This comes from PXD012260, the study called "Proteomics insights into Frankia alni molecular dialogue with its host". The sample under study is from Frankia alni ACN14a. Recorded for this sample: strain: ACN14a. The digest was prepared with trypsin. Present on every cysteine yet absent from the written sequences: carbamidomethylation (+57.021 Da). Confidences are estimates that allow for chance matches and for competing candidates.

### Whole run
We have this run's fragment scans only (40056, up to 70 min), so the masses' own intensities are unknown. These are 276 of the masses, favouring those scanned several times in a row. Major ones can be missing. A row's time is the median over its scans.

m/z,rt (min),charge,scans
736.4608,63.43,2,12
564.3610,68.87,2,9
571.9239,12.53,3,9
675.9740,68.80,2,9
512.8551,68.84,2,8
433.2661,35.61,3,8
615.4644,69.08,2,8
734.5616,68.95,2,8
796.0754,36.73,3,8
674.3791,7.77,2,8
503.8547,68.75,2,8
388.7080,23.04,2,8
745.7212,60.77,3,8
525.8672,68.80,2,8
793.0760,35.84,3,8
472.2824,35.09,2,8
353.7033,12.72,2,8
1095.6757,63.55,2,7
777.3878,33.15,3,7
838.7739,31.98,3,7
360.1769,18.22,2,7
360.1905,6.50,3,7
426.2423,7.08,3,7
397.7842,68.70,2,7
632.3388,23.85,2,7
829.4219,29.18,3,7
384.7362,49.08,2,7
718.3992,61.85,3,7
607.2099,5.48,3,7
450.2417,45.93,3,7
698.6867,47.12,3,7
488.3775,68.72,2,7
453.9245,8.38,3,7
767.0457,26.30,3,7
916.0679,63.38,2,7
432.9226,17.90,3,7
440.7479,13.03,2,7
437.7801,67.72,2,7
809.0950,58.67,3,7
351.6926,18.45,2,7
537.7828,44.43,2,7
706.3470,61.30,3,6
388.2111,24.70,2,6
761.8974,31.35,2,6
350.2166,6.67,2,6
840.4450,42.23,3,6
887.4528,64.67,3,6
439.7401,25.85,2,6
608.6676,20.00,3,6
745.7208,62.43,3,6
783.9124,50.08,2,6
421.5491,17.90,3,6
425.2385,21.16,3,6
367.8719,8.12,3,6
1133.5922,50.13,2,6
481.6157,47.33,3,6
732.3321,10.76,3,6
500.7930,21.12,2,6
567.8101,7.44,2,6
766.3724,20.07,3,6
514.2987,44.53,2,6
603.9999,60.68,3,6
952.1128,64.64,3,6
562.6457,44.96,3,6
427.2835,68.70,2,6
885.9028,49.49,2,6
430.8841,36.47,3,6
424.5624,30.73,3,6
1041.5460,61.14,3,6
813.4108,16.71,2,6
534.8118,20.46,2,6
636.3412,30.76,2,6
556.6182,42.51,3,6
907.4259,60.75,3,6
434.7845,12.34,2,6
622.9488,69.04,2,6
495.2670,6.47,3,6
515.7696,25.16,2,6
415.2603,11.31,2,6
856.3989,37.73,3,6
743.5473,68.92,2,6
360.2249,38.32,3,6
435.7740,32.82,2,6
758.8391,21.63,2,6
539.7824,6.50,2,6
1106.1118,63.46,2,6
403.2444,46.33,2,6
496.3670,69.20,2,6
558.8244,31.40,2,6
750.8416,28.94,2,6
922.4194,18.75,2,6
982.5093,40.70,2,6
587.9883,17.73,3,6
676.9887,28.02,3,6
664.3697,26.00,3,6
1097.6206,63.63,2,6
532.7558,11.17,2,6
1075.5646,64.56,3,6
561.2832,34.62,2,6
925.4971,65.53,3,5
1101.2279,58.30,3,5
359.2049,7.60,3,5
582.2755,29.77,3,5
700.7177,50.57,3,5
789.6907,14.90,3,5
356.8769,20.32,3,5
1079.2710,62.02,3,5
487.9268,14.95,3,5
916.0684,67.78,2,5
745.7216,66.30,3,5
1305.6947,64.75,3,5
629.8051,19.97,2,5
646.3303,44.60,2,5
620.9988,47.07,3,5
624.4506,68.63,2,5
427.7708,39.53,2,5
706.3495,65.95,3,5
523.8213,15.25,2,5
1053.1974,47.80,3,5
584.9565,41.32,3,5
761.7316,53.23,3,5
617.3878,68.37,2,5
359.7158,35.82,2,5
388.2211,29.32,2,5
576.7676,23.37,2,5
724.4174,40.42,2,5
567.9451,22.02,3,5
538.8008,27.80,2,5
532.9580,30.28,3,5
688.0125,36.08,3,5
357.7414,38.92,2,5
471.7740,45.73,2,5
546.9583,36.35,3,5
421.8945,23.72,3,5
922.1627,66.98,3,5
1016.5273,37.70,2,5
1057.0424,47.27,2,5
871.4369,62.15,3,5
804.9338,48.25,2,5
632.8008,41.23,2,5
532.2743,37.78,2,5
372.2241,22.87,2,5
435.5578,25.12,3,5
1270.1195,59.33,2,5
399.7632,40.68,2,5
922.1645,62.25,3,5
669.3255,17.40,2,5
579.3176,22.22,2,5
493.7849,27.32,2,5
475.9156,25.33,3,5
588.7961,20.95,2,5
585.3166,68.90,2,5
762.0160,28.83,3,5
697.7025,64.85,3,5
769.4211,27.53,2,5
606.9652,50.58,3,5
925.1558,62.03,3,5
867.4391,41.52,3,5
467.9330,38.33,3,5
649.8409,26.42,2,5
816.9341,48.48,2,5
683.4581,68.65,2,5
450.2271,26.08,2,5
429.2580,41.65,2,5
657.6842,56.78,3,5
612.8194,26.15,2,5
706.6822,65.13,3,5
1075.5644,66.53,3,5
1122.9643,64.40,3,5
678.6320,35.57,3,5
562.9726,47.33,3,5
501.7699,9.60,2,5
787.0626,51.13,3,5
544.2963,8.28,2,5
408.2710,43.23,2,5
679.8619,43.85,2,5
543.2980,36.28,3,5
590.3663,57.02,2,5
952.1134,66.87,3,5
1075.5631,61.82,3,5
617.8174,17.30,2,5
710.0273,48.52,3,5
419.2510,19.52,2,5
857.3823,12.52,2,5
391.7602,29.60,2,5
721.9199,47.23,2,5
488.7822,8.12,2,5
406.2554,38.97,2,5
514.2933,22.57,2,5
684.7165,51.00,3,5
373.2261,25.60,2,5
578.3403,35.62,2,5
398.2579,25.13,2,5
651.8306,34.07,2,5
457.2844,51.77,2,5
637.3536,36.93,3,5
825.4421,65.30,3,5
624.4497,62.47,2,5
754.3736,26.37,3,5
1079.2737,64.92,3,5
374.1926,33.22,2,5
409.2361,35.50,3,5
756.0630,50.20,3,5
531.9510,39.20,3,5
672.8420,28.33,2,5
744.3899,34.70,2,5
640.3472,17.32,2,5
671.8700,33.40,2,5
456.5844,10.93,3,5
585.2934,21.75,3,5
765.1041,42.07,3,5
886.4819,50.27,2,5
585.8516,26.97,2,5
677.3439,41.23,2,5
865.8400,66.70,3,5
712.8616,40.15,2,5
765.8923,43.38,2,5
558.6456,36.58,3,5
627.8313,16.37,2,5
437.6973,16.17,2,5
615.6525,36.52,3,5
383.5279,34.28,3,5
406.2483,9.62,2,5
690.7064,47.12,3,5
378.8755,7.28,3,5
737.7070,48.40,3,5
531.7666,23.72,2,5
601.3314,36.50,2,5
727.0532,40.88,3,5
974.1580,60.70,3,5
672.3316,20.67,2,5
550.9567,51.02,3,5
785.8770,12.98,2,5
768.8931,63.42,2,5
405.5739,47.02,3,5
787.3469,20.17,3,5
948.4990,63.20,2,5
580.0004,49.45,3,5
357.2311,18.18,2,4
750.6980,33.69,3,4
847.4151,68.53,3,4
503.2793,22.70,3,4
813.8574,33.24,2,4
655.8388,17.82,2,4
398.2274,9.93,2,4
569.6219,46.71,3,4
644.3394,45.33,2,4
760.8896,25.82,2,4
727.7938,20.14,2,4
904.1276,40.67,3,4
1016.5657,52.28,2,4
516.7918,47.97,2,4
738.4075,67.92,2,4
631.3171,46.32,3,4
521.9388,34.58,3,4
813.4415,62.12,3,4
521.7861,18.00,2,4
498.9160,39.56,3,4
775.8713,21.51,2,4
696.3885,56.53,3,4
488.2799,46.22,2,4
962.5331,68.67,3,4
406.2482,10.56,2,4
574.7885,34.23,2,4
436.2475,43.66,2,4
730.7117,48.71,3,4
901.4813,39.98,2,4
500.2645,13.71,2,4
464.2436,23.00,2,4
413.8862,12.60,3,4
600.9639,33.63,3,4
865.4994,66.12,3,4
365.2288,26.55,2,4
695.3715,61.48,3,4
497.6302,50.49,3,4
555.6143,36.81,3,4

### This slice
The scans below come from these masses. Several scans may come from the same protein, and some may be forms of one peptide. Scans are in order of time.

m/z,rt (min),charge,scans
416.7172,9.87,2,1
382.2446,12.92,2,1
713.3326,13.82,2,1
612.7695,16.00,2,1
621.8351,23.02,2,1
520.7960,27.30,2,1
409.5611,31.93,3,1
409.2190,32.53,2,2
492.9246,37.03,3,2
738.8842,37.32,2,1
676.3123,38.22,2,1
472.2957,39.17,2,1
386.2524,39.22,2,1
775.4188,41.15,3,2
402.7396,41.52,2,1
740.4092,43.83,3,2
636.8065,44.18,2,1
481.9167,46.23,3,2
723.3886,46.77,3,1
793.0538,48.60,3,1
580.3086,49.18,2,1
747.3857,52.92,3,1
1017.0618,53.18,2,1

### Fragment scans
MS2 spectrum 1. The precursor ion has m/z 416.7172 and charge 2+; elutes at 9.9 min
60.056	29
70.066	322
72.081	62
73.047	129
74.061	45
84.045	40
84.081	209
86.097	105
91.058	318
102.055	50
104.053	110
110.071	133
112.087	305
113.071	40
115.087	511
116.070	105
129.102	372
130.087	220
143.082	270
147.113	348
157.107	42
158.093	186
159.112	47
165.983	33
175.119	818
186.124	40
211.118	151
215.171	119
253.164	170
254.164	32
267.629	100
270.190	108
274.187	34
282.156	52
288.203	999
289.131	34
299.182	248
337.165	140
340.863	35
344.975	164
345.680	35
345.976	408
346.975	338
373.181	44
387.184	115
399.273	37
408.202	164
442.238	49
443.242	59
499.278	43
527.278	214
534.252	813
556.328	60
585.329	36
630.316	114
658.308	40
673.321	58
Potential peptides:
1. AARPMMR | 0.85
Peak identities:
ion	m/z
y1	175.119
y4	534.252
a2	115.087
imm P	70.066
imm R-NH3	112.087
b2	143.082
b3	299.182
b5	527.278
y1-NH3	158.093
parent-NH3++	408.202
y5-NH3++	337.165
imm M	104.053
y4++	267.629
y5-NH3	673.321
b3-NH3	282.156
a5	499.278
y1-H2O	157.107
b6	658.308
y5++	345.680
y2-NH3	289.131

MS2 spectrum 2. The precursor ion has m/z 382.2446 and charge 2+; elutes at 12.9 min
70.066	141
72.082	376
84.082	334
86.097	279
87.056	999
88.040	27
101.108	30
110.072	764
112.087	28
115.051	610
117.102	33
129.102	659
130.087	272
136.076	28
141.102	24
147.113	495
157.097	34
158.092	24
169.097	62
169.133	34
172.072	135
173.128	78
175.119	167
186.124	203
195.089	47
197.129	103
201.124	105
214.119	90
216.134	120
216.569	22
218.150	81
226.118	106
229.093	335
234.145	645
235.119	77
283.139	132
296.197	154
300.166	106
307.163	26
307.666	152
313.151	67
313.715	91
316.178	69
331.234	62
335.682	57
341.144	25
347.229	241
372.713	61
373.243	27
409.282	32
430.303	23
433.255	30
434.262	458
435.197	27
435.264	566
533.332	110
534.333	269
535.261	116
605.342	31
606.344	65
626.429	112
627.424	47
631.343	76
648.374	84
Potential peptides:
1. HPVVLAK | 0.99
Peak identities:
ion	m/z
imm H	110.072
y1-H2O	129.102
y1	147.113
imm V	72.082
imm K-NH3	84.082
imm L/I	86.097
y1-NH3	130.087
int. PVV	296.197
imm P	70.066
y6	626.429
y2-NH3	201.124
y6++	313.715
y2	218.150
b2	235.119
b3-H2O	316.178
y3	331.234
int. PVVL	409.282
b4	433.255
imm K	101.108
parent-H2O++	373.243
y4	430.303
Another precursor seems to contribute: GGNVSLSK (2+), giving b2 115.051, b3 229.093, y2 234.145, y3 347.229, y4 434.262, y5 533.332

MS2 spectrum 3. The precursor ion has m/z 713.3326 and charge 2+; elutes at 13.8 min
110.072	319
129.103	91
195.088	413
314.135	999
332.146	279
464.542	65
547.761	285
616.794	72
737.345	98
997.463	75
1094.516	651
Potential peptides:
1. HGHPPYPNDTYK | 0.90
Peak identities:
ion	m/z
b3-H2O	314.135
y9	1094.516
b2	195.088
imm H	110.072
y9++	547.761
b3	332.146
y6	737.345
y1-H2O	129.103
y8	997.463

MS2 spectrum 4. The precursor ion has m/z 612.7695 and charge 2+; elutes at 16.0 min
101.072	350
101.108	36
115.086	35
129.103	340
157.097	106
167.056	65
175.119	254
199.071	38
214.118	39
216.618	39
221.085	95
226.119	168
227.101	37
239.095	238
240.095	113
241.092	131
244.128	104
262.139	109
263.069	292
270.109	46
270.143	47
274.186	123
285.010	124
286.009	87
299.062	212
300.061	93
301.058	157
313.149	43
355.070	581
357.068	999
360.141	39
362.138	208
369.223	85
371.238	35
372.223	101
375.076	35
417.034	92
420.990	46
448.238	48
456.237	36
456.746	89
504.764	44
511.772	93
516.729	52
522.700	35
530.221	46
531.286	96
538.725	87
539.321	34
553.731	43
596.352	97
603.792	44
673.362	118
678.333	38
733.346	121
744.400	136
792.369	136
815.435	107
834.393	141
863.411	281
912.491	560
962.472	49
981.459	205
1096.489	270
Potential peptides:
1. M[+15.9949]DVANTESVDK | 0.80
Peak identities:
ion	m/z
y1-H2O	129.103
b2	263.069
y8	863.411
b3	362.138
y7	792.369
y2	262.139
y2-H2O	244.128
y9	962.472
y4	448.238
y6	678.333
b2-CH4SO	199.071
imm K	101.108

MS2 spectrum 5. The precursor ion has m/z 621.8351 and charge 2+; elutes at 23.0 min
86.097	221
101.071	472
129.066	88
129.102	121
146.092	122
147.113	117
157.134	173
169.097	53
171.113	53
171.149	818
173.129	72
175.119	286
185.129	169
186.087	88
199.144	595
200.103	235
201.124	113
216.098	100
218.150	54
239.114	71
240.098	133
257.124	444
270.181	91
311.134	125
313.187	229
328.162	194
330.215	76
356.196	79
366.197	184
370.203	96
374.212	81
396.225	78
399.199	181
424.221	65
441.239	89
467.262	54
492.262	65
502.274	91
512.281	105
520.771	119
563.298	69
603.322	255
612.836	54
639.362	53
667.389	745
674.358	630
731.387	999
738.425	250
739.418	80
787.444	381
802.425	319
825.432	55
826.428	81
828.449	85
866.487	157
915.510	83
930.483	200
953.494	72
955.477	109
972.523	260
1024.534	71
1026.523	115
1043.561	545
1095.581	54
Potential peptides:
1. IAQQAPAAGM[+15.9949]LR | 0.99
Peak identities:
ion	m/z
y7	731.387
y7-CH4SO	667.389
imm Q	101.071
y8	802.425
y1	175.119
y8-CH4SO	738.425
int. AAG	200.103
b3	313.187
imm L/I	86.097
y9	930.483
int. AQQ	328.162
y7++	366.197
int. AQQA	399.199
a2	157.134
b2	185.129
y9-CH4SO	866.487
b10	955.477
b5	512.281
y5	563.298
y4	492.262
b4-NH3	424.221
parent-H2O++	612.836

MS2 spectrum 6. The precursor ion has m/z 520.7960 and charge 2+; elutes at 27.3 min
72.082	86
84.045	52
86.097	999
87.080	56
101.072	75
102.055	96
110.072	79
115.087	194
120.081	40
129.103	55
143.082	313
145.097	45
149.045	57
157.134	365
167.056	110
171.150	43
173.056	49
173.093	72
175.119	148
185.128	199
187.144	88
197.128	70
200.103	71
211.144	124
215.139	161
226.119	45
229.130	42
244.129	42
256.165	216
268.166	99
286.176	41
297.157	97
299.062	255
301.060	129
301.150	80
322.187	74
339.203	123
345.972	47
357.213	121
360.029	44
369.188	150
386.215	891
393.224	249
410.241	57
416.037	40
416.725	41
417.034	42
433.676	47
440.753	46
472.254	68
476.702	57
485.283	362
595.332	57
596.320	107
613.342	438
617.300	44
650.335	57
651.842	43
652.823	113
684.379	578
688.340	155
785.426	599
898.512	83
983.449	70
Potential peptides:
1. AALTAQVPGGR | 0.99
Peak identities:
ion	m/z
imm L/I	86.097
y4	386.215
y8	785.426
y7	684.379
y6	613.342
int. AL-CO	157.134
y5	485.283
b2	143.082
b3	256.165
int. AL	185.128
a2	115.087
int. LT	215.139
y4-NH3	369.188
y1	175.119
b4-H2O	339.203
b4	357.213
y6-NH3	596.320
int. ALT-H2O	268.166
int. LT-CO	187.144
imm V	72.082
y9	898.512
int. TAQ	301.150
imm Q	101.072
int. TA	173.093
int. AQ	200.103
int. VP	197.128
b5-H2O	410.241
imm Q-NH3	84.045
y9-H2O++	440.753
int. TA-CO	145.097
int. ALT	286.176

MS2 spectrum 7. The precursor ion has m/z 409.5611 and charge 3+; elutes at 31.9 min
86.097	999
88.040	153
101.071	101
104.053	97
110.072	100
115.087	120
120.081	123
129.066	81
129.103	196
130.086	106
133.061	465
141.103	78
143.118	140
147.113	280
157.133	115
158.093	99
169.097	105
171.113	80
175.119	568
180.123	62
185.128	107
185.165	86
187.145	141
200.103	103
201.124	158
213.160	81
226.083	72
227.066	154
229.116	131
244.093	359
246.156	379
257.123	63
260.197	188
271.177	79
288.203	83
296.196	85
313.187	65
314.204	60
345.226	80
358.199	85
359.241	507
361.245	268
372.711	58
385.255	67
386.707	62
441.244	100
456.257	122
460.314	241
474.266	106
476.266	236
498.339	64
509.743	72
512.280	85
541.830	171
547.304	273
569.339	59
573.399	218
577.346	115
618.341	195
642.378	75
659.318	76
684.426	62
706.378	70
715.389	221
Relative to scan 5, the neutral mass is about 15.99 Da lighter. Recurring here: scan 5's b2, b3, b5 and y1. Shifted by that mass, divided by the ion's charge: scan 5's y4 to 476.266, y5 to 547.304, y7 to 715.389, y7++ to 358.199.
Potential peptides:
1. IAQQAPAAGMLR | 0.99
Peak identities:
ion	m/z
imm L/I	86.097
y1	175.119
y5	547.304
y4	476.266
y7	715.389
y6	618.341
a2	157.133
b2	185.128
int. AAG	200.103
imm Q	101.071
b4	441.244
y1-NH3	158.093
imm M	104.053
b5	512.280
y7++	358.199
y2	288.203
y2-NH3	271.177
b3	313.187

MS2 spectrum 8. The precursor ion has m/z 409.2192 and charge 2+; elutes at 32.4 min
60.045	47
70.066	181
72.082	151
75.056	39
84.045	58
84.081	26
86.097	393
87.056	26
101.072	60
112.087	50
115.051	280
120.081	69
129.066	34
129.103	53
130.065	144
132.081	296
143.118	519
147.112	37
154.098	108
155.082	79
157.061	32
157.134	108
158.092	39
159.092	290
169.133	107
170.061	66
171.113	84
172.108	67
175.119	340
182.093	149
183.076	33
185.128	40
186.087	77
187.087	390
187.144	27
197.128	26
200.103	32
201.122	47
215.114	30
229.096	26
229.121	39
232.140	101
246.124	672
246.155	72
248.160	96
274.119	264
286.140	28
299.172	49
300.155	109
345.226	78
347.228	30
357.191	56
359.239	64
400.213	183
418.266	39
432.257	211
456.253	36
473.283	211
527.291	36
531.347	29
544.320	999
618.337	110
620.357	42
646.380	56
Potential peptides:
1. SWANLAR | 0.99
Peak identities:
ion	m/z
y5	544.320
a2	246.124
imm L/I	86.097
y1	175.119
imm W	159.092
b2	274.119
y4	473.283
parent-H2O++	400.213
int. LA-CO	157.134
int. AN	186.087
y2	246.155
y3	359.239
y6-NH3++	357.191
imm R-NH3	112.087
int. ANL	299.172
a1	60.045
int. LA	185.128
y1-NH3	158.092
y5-NH3	527.291
y4-NH3	456.253
imm N	87.056

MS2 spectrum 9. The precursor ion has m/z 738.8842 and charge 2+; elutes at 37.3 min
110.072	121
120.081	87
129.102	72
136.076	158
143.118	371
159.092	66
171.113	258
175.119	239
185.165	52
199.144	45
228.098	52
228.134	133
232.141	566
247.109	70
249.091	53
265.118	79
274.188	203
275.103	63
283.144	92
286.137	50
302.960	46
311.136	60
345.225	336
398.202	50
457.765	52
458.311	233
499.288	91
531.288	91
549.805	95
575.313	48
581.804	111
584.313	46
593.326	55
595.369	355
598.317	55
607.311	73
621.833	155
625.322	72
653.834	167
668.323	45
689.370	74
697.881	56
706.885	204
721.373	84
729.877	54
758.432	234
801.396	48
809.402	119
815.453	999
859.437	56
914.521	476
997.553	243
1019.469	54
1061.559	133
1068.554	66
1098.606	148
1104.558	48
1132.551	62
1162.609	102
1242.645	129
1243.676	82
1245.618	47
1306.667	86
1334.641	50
Potential peptides:
1. GLGSTM[+15.9949]VGYHLIGR | 0.99
Peak identities:
ion	m/z
y7	815.453
y2	232.141
y8	914.521
a2	143.118
y5	595.369
y3	345.225
b2	171.113
y9-CH4SO	997.553
y1	175.119
y6	758.432
y4	458.311
parent-CH4SO++	706.885
y12++	653.834
imm Y	136.076
y12-CH4SO++	621.833
y10-CH4SO	1098.606
b3	228.134
y9	1061.559
imm H	110.072
y10++	581.804
y10	1162.609
y10-CH4SO++	549.805
y9++	531.288
y12	1306.667
y11++	625.322
b11-CH4SO	1068.554
b11	1132.551
y11-CH4SO++	593.326
b7-CH4SO	598.317
parent-H2O++	729.877
b10	1019.469
int. TM[+15.9949]	249.091
y8++	457.765
b5-H2O	398.202
a11	1104.558

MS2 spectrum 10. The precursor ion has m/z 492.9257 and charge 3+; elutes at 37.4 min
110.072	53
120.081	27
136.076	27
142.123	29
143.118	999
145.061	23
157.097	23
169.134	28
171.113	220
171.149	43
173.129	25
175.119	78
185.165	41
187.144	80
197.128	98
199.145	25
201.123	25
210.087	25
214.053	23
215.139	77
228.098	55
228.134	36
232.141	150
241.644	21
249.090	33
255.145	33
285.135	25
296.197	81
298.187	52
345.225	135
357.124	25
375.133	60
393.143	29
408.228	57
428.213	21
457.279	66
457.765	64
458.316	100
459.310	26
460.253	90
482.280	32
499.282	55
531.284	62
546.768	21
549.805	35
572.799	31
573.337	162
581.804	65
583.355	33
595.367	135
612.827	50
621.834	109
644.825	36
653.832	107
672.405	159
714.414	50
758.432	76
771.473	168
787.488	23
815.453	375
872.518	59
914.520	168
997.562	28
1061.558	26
Same neutral mass as scan 9, in a different charge state and at about the same time. Shared peaks include that scan's y6, y7, y8, y8++, y9, y9++, y10++ and y12++.
Potential peptides:
1. GLGSTM[+15.9949]VGYHLIGR | 0.99
Peak identities:
ion	m/z
a2	143.118
y7	815.453
b2	171.113
y8	914.520
y2	232.141
y3	345.225
y5	595.367
y12-CH4SO++	621.834
y12++	653.832
y1	175.119
y6	758.432
y10++	581.804
y8++	457.765
y9++	531.284
y7++	408.228
y9-CH4SO++	499.282
imm H	110.072
y5++	298.187
y12-H2O++	644.825
b3	228.134
y10-CH4SO++	549.805
int. TM[+15.9949]	249.090
y10-H2O++	572.799
int. GSTM[+15.9949]	393.143
y9-CH4SO	997.562
imm Y	136.076
y9	1061.558
int. VG	157.097
int. GS	145.061

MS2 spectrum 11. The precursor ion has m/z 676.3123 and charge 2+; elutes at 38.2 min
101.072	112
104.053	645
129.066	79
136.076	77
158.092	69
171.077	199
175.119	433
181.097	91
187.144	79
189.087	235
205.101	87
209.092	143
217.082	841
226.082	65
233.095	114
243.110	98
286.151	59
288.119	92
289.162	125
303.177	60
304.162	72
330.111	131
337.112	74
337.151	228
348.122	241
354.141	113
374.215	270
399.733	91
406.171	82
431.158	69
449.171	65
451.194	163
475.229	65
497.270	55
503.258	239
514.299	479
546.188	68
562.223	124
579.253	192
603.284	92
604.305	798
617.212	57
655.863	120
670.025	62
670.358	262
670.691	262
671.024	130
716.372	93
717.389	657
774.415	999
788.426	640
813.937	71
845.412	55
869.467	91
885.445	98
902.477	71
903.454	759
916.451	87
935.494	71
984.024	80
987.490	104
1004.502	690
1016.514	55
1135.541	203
Potential peptides:
1. TDMTDALTEAQR | 0.99
Peak identities:
ion	m/z
b2	217.082
y5	604.305
y8	903.454
y9	1004.502
y6	717.389
imm M	104.053
y7	788.426
y1	175.119
y3	374.215
b3	348.122
y4	503.258
a2	189.087
y10	1135.541
b3-H2O	330.111
int. MT	233.095
imm Q	101.072
y8-H2O	885.445
int. TDA	288.119
int. MT-CO	205.101
y1-NH3	158.092
b4-H2O	431.158
b5-H2O	546.188
b4	449.171
y2	303.177
y2-NH3	286.151

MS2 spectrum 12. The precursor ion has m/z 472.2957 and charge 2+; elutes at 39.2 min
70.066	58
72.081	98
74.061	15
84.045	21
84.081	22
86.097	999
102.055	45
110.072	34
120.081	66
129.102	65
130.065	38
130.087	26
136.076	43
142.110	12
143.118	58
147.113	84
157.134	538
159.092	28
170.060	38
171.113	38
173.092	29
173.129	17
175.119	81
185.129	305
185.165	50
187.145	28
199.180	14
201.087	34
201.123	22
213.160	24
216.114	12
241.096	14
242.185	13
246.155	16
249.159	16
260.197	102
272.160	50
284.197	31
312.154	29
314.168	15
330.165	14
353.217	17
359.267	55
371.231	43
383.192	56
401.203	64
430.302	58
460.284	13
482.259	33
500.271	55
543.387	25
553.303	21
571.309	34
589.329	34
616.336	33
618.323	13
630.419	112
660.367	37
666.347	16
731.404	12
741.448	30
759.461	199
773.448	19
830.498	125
Potential peptides:
1. LAESLAVIK | 0.99
Peak identities:
ion	m/z
imm L/I	86.097
a2	157.134
b2	185.129
y7	759.461
y8	830.498
y6	630.419
y2	260.197
imm V	72.081
y1	147.113
y1-H2O	129.102
b4	401.203
int. AV-CO	143.118
y4	430.302
b4-H2O	383.192
y3	359.267
int. SLA	272.160
int. VI-CO	185.165
imm E	102.055
y7-H2O++	371.231
int. AV	171.113
int. AE	201.087
int. LAV	284.197
y7-H2O	741.448
int. ESL-H2O	312.154
int. AE-CO	173.092
y1-NH3	130.087
y5	543.387
int. VI	213.160
imm K-NH3	84.081
int. SL	201.123
imm E-H2O	84.045
int. SL-CO	173.129
b3	314.168
int. ESL	330.165
y2-H2O	242.185

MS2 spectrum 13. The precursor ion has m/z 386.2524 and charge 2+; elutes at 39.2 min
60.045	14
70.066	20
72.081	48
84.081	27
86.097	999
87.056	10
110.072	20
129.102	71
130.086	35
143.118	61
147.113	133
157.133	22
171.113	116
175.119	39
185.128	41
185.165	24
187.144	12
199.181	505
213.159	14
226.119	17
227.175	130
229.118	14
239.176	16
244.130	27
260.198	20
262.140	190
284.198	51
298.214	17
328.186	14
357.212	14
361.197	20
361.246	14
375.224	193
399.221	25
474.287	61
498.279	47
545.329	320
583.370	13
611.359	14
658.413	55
Potential peptides:
1. LLAVLDK | 0.99
Peak identities:
ion	m/z
imm L/I	86.097
a2	199.181
y5	545.329
y3	375.224
y2	262.140
y1	147.113
b2	227.175
int. AV	171.113
y1-H2O	129.102
int. AV-CO	143.118
y6	658.413
int. LAV	284.198
imm V	72.081
int. LA	185.128
y1-NH3	130.086
y2-H2O	244.130
imm K-NH3	84.081
int. AVLD	399.221
int. VL-CO	185.165
int. LA-CO	157.133
b3	298.214
int. VLD	328.186
int. LD	229.118
int. VL	213.159
y3-H2O	357.212

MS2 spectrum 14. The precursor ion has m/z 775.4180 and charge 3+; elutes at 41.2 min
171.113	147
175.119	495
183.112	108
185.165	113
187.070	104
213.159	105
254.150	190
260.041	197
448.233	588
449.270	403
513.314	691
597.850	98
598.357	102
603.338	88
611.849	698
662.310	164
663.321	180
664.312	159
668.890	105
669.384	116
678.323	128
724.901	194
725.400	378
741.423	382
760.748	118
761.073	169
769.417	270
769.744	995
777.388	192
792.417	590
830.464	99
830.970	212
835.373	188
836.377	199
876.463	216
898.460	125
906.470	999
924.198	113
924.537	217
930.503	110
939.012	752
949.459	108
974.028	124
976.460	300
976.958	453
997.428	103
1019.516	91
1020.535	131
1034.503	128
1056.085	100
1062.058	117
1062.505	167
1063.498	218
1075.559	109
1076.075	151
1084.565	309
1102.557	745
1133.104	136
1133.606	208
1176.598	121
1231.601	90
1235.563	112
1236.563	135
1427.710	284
Potential peptides:
1. RKLDLDRPVEPEVLTDCLR | 0.99
Peak identities:
ion	m/z
y15++	906.470
parent-NH3+++	769.744
b16++	939.012
y9	1102.557
b10++	611.849
b4	513.314
y13++	792.417
y3	448.233
y1	175.119
b7++	449.270
b6	741.423
y18++	1084.565
y12	1427.710
parent-H2O+++	769.417
y7	876.463
b14++	830.970
b12++	724.901
y6	777.388
y5	664.312
y18-NH3++	1076.075
y17++	1020.535
int. VL-CO	185.165
b16-NH3++	930.503
b18++	1075.559
int. VL	213.159
y10	1231.601
b10-NH3++	603.338

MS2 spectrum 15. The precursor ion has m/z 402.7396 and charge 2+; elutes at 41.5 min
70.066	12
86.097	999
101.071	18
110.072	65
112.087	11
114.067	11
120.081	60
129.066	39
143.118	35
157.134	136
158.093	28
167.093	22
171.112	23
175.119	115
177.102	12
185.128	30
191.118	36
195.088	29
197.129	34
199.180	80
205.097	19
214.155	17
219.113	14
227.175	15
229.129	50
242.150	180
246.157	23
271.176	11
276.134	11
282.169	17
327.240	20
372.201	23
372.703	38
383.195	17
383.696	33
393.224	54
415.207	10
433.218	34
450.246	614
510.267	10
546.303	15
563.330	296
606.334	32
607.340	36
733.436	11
Potential peptides:
1. AGLIGFAR | 0.99
Peak identities:
ion	m/z
imm L/I	86.097
y4	450.246
y5	563.330
b3	242.150
y1	175.119
int. LI-CO	199.180
imm F	120.081
y3	393.224
y2-NH3	229.129
b2	129.066
int. FA-CO	191.118
int. GL-CO	143.118
y4-NH3	433.218
y1-NH3	158.093
int. GL	171.112
y2	246.157
int. GF	205.097
a2	101.071
y5++	282.169
a3	214.155
int. LI	227.175
y5-NH3	546.303
int. FA	219.113
int. GF-CO	177.102
imm R-NH3	112.087
y7	733.436
int. GFA	276.134

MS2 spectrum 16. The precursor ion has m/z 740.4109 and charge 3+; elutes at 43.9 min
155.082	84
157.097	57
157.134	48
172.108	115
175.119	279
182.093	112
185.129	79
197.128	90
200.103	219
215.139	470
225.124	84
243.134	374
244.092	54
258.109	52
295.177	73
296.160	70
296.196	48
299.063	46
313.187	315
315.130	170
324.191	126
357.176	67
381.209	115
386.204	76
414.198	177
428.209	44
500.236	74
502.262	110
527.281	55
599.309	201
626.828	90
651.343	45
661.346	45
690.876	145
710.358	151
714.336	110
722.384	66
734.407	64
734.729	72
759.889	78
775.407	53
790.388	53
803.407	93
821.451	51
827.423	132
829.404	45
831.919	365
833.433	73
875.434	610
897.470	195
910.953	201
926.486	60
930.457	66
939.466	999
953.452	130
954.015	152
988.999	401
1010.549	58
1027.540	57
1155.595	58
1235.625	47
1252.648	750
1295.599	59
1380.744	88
Potential peptides: none found
A peptide near this m/z would explain some peaks: QAIIGADAVKPGATVIDVGMHR (3+), giving y1 175.119, b2 200.103, b3 313.187, y4 500.236, y5 599.309, y6 714.336, y7 827.423, y8 926.486, y9 1027.540, y11 1155.595, y12 1252.648, y13 1380.744

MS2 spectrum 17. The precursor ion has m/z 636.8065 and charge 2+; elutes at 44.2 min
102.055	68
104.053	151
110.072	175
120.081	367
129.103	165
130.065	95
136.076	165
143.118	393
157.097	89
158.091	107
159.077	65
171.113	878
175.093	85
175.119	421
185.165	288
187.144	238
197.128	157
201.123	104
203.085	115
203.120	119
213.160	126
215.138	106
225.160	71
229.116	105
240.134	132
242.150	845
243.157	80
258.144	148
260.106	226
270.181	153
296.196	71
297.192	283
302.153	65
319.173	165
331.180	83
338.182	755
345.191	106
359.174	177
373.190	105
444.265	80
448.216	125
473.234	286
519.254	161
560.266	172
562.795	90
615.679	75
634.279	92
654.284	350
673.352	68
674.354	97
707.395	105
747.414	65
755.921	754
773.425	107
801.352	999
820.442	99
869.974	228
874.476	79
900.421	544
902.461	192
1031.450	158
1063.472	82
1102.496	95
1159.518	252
Potential peptides:
1. IGAMVFSNDYR | 0.99
Peak identities:
ion	m/z
y6	801.352
b2	171.113
b3	242.150
y2	338.182
y7	900.421
y1	175.119
a2	143.118
imm F	120.081
y5	654.284
y10	1159.518
int. GAM	260.106
int. GAMV	359.174
imm Y	136.076
imm M	104.053
int. VFSN	448.216
int. AM	203.085
y1-NH3	158.091
b4	373.190
y9	1102.496
int. AMV	302.153
Another precursor seems to contribute: GVTIEVLSPGDGK (2+), giving b2 157.097, b3 258.144, y5 473.234, y6 560.266, y7 673.352

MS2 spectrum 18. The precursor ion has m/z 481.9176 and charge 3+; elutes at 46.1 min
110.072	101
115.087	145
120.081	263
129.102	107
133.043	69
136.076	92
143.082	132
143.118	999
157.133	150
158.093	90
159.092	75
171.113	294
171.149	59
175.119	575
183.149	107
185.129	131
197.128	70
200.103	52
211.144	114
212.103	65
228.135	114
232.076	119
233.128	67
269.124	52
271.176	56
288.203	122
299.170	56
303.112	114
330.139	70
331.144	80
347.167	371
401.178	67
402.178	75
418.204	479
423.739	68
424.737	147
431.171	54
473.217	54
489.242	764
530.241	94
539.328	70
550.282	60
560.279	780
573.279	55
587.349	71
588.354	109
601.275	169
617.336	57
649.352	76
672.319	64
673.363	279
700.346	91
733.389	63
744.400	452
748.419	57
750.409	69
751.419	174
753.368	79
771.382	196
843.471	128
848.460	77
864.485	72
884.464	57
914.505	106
Potential peptides:
1. GIGAACAVALAAAGDR | 0.99
Peak identities:
ion	m/z
a2	143.118
y6	560.279
y5	489.242
y1	175.119
y4	418.204
y8	744.400
y3	347.167
b2	171.113
y7	673.363
b9	771.382
b7	601.275
int. AL-CO	157.133
int. AA-CO	115.087
int. AA	143.082
int. AL	185.129
y9	843.471
int. AC	232.076
b3	228.135
int. AAC	303.112
y10	914.505
b6	530.241
b8	700.346
y1-NH3	158.093
int. CAV	331.144
b9-H2O	753.368
int. ACAV	402.178
y3-NH3	330.139
imm C(cam)	133.043
y4-NH3	401.178
b10	884.464
a4	271.176
b4	299.170
a7	573.279
int. GAA	200.103

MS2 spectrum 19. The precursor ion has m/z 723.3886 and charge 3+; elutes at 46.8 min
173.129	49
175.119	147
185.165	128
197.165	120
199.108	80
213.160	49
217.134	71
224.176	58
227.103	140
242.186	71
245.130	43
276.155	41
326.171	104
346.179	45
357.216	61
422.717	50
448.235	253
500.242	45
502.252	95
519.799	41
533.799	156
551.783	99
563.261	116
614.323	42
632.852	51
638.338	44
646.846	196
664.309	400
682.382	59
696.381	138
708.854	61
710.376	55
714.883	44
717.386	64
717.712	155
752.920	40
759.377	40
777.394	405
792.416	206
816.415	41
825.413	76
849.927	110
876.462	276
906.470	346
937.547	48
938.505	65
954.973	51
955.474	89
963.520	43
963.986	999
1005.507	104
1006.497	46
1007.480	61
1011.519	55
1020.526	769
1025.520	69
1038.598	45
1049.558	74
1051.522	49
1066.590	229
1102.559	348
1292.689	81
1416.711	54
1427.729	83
Compared with scan 14, the neutral mass is about 156.09 Da lighter. Shared peaks include scan 14's y5, y6, y7, y9, y12, y13++, y15++ and y17++. Shifted by that mass, divided by the ion's charge: scan 14's b10++ to 533.799 (b9++ here), b12++ to 646.846 (b11++ here), b14++ to 752.920 (b13++ here).
Potential peptides:
1. KLDLDRPVEPEVLTDCLR | 0.90
Peak identities:
ion	m/z
y16++	963.986
y17++	1020.526
y6	777.394
y5	664.309
y9	1102.559
y15++	906.470
y7	876.462
y3	448.235
b9	1066.590
y13++	792.416
b11++	646.846
b9++	533.799
parent-NH3+++	717.712
y1	175.119
int. EP	227.103
b12++	696.381
int. VL-CO	185.165
y4	563.261
y14++	849.927
y8	1005.507
int. PVE	326.171
y9++	551.783
y16-NH3++	955.474
y12	1427.729
b11	1292.689
int. EP-CO	199.108
b9-NH3	1049.558
b2	242.186
parent-H2O+++	717.386
b3	357.216
b2-H2O	224.176
y17-H2O++	1011.519
y16-H2O++	954.973
int. VL	213.160
b8	937.547
a9	1038.598
b11-NH3++	638.338
b13++	752.920
y6-H2O	759.377

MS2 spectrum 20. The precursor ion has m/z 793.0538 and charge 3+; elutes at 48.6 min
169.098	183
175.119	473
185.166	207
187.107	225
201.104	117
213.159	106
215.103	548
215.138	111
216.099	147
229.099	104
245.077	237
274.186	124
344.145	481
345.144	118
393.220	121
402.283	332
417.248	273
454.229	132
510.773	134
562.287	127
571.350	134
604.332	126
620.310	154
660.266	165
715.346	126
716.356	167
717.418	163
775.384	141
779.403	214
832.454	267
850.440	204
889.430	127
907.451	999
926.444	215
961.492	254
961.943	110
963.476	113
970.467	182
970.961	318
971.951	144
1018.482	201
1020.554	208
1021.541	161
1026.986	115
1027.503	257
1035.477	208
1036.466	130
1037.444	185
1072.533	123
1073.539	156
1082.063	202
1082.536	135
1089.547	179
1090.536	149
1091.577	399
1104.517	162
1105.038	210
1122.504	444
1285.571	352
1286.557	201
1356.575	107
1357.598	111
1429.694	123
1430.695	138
Potential peptides:
1. ELHSIAQAGLAYSQDPYDLER at M+1 | 0.90
Peak identities:
ion	m/z
b9	907.451
y1	175.119
y9	1122.504
b11	1091.577
y10	1285.571
y3	417.248
b7	779.403
y8	1035.477
b10	1020.554
b8	850.440
y9-H2O	1104.517
b18-NH3++	971.951
b10++	510.773
b9++	454.229
a2	215.138

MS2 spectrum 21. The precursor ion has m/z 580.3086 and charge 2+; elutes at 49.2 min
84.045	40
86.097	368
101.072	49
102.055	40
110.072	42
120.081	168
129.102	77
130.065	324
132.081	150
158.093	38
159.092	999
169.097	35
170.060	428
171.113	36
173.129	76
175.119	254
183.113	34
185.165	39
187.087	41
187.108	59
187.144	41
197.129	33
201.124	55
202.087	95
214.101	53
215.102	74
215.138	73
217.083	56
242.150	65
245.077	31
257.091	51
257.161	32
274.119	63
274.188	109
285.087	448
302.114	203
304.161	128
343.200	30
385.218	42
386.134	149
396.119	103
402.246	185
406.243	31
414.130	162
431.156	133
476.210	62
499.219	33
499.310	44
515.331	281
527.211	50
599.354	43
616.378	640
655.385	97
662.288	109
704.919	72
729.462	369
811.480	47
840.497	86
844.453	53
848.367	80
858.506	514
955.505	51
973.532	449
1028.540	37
Potential peptides:
1. WDELTLQVR | 0.99
Peak identities:
ion	m/z
imm W	159.092
y5	616.378
y7	858.506
y8	973.532
y6	729.462
imm L/I	86.097
y4	515.331
y1	175.119
b2	302.114
y3	402.246
b3	431.156
y2	274.188
y7-H2O	840.497
int. LT	215.138
int. LQ	242.150
a2	274.119
int. DE-CO	217.083
imm Q	101.072
y5-NH3	599.354
y3-NH3	385.218
int. LT-CO	187.144
imm E	102.055
imm E-H2O	84.045
y1-NH3	158.093
int. LT-H2O	197.129
y2-NH3	257.161
int. DE	245.077
int. TLQ	343.200

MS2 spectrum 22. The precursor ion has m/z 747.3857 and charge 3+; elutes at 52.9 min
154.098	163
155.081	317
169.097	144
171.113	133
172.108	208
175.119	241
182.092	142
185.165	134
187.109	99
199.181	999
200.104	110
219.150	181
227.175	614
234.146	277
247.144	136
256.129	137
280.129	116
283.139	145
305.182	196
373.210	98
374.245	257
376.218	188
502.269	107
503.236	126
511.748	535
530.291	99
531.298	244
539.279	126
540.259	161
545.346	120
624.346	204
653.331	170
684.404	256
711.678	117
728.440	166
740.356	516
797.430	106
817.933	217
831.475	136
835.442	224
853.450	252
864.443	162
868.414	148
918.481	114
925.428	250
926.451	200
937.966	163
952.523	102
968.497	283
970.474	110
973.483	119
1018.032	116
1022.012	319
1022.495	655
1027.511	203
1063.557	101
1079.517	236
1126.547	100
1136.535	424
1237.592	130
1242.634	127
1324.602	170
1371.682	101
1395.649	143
Potential peptides:
1. LIFVSSVVASTGGPGQSNYAASK | 0.90
Peak identities:
ion	m/z
a2	199.181
y10	1022.495
b2	227.175
y10++	511.748
y7	740.356
y12	1136.535
int. GP	155.081
y2	234.146
b3	374.245
y9	925.428
y11	1079.517
y3	305.182
y4	376.218
int. FV-CO	219.150
y6	653.331
y14	1324.602
b7-H2O	728.440
y11++	540.259
y8	868.414
int. PGQ	283.139
int. VS-H2O	169.097
y15	1395.649
int. FV	247.144
int. VA	171.113
y13	1237.592
y5	539.279
y10-NH3++	503.236
int. VS	187.109
int. VSSV	373.210

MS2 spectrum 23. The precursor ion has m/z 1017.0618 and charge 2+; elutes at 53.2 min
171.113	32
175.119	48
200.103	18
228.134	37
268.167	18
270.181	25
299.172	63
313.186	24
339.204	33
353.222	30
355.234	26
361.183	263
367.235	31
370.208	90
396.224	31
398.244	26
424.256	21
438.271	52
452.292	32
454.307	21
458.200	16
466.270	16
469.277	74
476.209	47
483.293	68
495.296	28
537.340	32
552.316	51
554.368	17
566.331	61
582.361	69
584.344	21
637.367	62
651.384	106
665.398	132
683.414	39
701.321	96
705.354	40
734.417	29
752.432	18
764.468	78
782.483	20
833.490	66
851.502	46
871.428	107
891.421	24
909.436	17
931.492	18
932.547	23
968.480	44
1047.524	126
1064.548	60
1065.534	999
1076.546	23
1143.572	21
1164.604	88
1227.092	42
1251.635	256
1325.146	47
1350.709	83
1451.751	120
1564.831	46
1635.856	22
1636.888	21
Potential peptides:
1. LGLPAQLDLAARLGPADGER | 0.90
Peak identities:
ion	m/z
y3	361.183
y7	701.321
y1	175.119
y4	476.209
b2	171.113
y16-NH3	1635.856
y4-H2O	458.200
Another precursor seems to contribute: VAVQALTVSVPPGLPQNGER (2+), giving b3 270.181, b5 469.277, b6 582.361, b7 683.414, y10 1064.548

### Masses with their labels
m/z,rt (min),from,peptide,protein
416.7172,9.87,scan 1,AARPMMR,fabG
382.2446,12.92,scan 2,HPVVLAK,Luciferase-like domain-containing protein (Q0RM08)
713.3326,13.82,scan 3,HGHPPYPNDTYK,MutT/nudix family protein (Q0RQW5)
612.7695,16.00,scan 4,M[+15.9949]DVANTESVDK (uncertain),"fabG, if the peptide is right"
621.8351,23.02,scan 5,IAQQAPAAGM[+15.9949]LR,Oxidoreductase (Q0RTM2)
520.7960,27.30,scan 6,AALTAQVPGGR,fabG
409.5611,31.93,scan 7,IAQQAPAAGMLR,Oxidoreductase (Q0RTM2)
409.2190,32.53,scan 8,SWANLAR,Luciferase-like domain-containing protein (Q0RM08)
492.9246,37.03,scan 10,GLGSTM[+15.9949]VGYHLIGR,Oxidoreductase (Q0RTM2)
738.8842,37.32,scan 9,GLGSTM[+15.9949]VGYHLIGR,Oxidoreductase (Q0RTM2)
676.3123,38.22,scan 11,TDMTDALTEAQR,fabG
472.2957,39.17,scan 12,LAESLAVIK,Luciferase-like domain-containing protein (Q0RM08)
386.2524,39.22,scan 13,LLAVLDK,MutT/nudix family protein (Q0RQW5)
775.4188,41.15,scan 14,RKLDLDRPVEPEVLTDCLR,Oxidoreductase (Q0RTM2)
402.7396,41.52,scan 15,AGLIGFAR,fabG
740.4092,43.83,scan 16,not assigned,-
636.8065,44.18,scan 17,IGAMVFSNDYR,Luciferase-like domain-containing protein (Q0RM08)
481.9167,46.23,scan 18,GIGAACAVALAAAGDR,fabG
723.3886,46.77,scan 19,KLDLDRPVEPEVLTDCLR,Oxidoreductase (Q0RTM2)
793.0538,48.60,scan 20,ELHSIAQAGLAYSQDPYDLER at M+1,MutT/nudix family protein (Q0RQW5)
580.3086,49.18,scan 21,WDELTLQVR,Luciferase-like domain-containing protein (Q0RM08)
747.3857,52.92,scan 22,LIFVSSVVASTGGPGQSNYAASK,fabG
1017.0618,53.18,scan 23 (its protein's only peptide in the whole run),LGLPAQLDLAARLGPADGER,RNA polymerase ECF-subfamily sigma factor (Q0RIK7) (rests on one peptide)

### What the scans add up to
- Scans 1, 6, 11, 15, 18 and 22: 6 peptides of 3-oxoacyl-[acyl-carrier-protein] reductase (fabG, Q0RH73). These scans cover residues 17-32, 114-120, 126-156 and 179-201 of its 238 residues. Scan 4 may belong here too.
- Scans 2, 8, 12, 17 and 21: 5 peptides of Luciferase-like domain-containing protein (FRAAL2800, Q0RM08). These scans cover residues 32-38, 76-93, 136-144 and 237-245 of its 323 residues.
- Scans 3, 13 and 20: 3 peptides of MutT/nudix family protein (FRAAL1399, Q0RQW5). These scans cover residues 86-106, 201-207 and 210-221 of its 280 residues.
- Scans 5, 7, 9, 10, 14 and 19: 4 peptides of Oxidoreductase (FRAAL0401, Q0RTM2). These scans cover residues 19-49 and 144-157 of its 208 residues.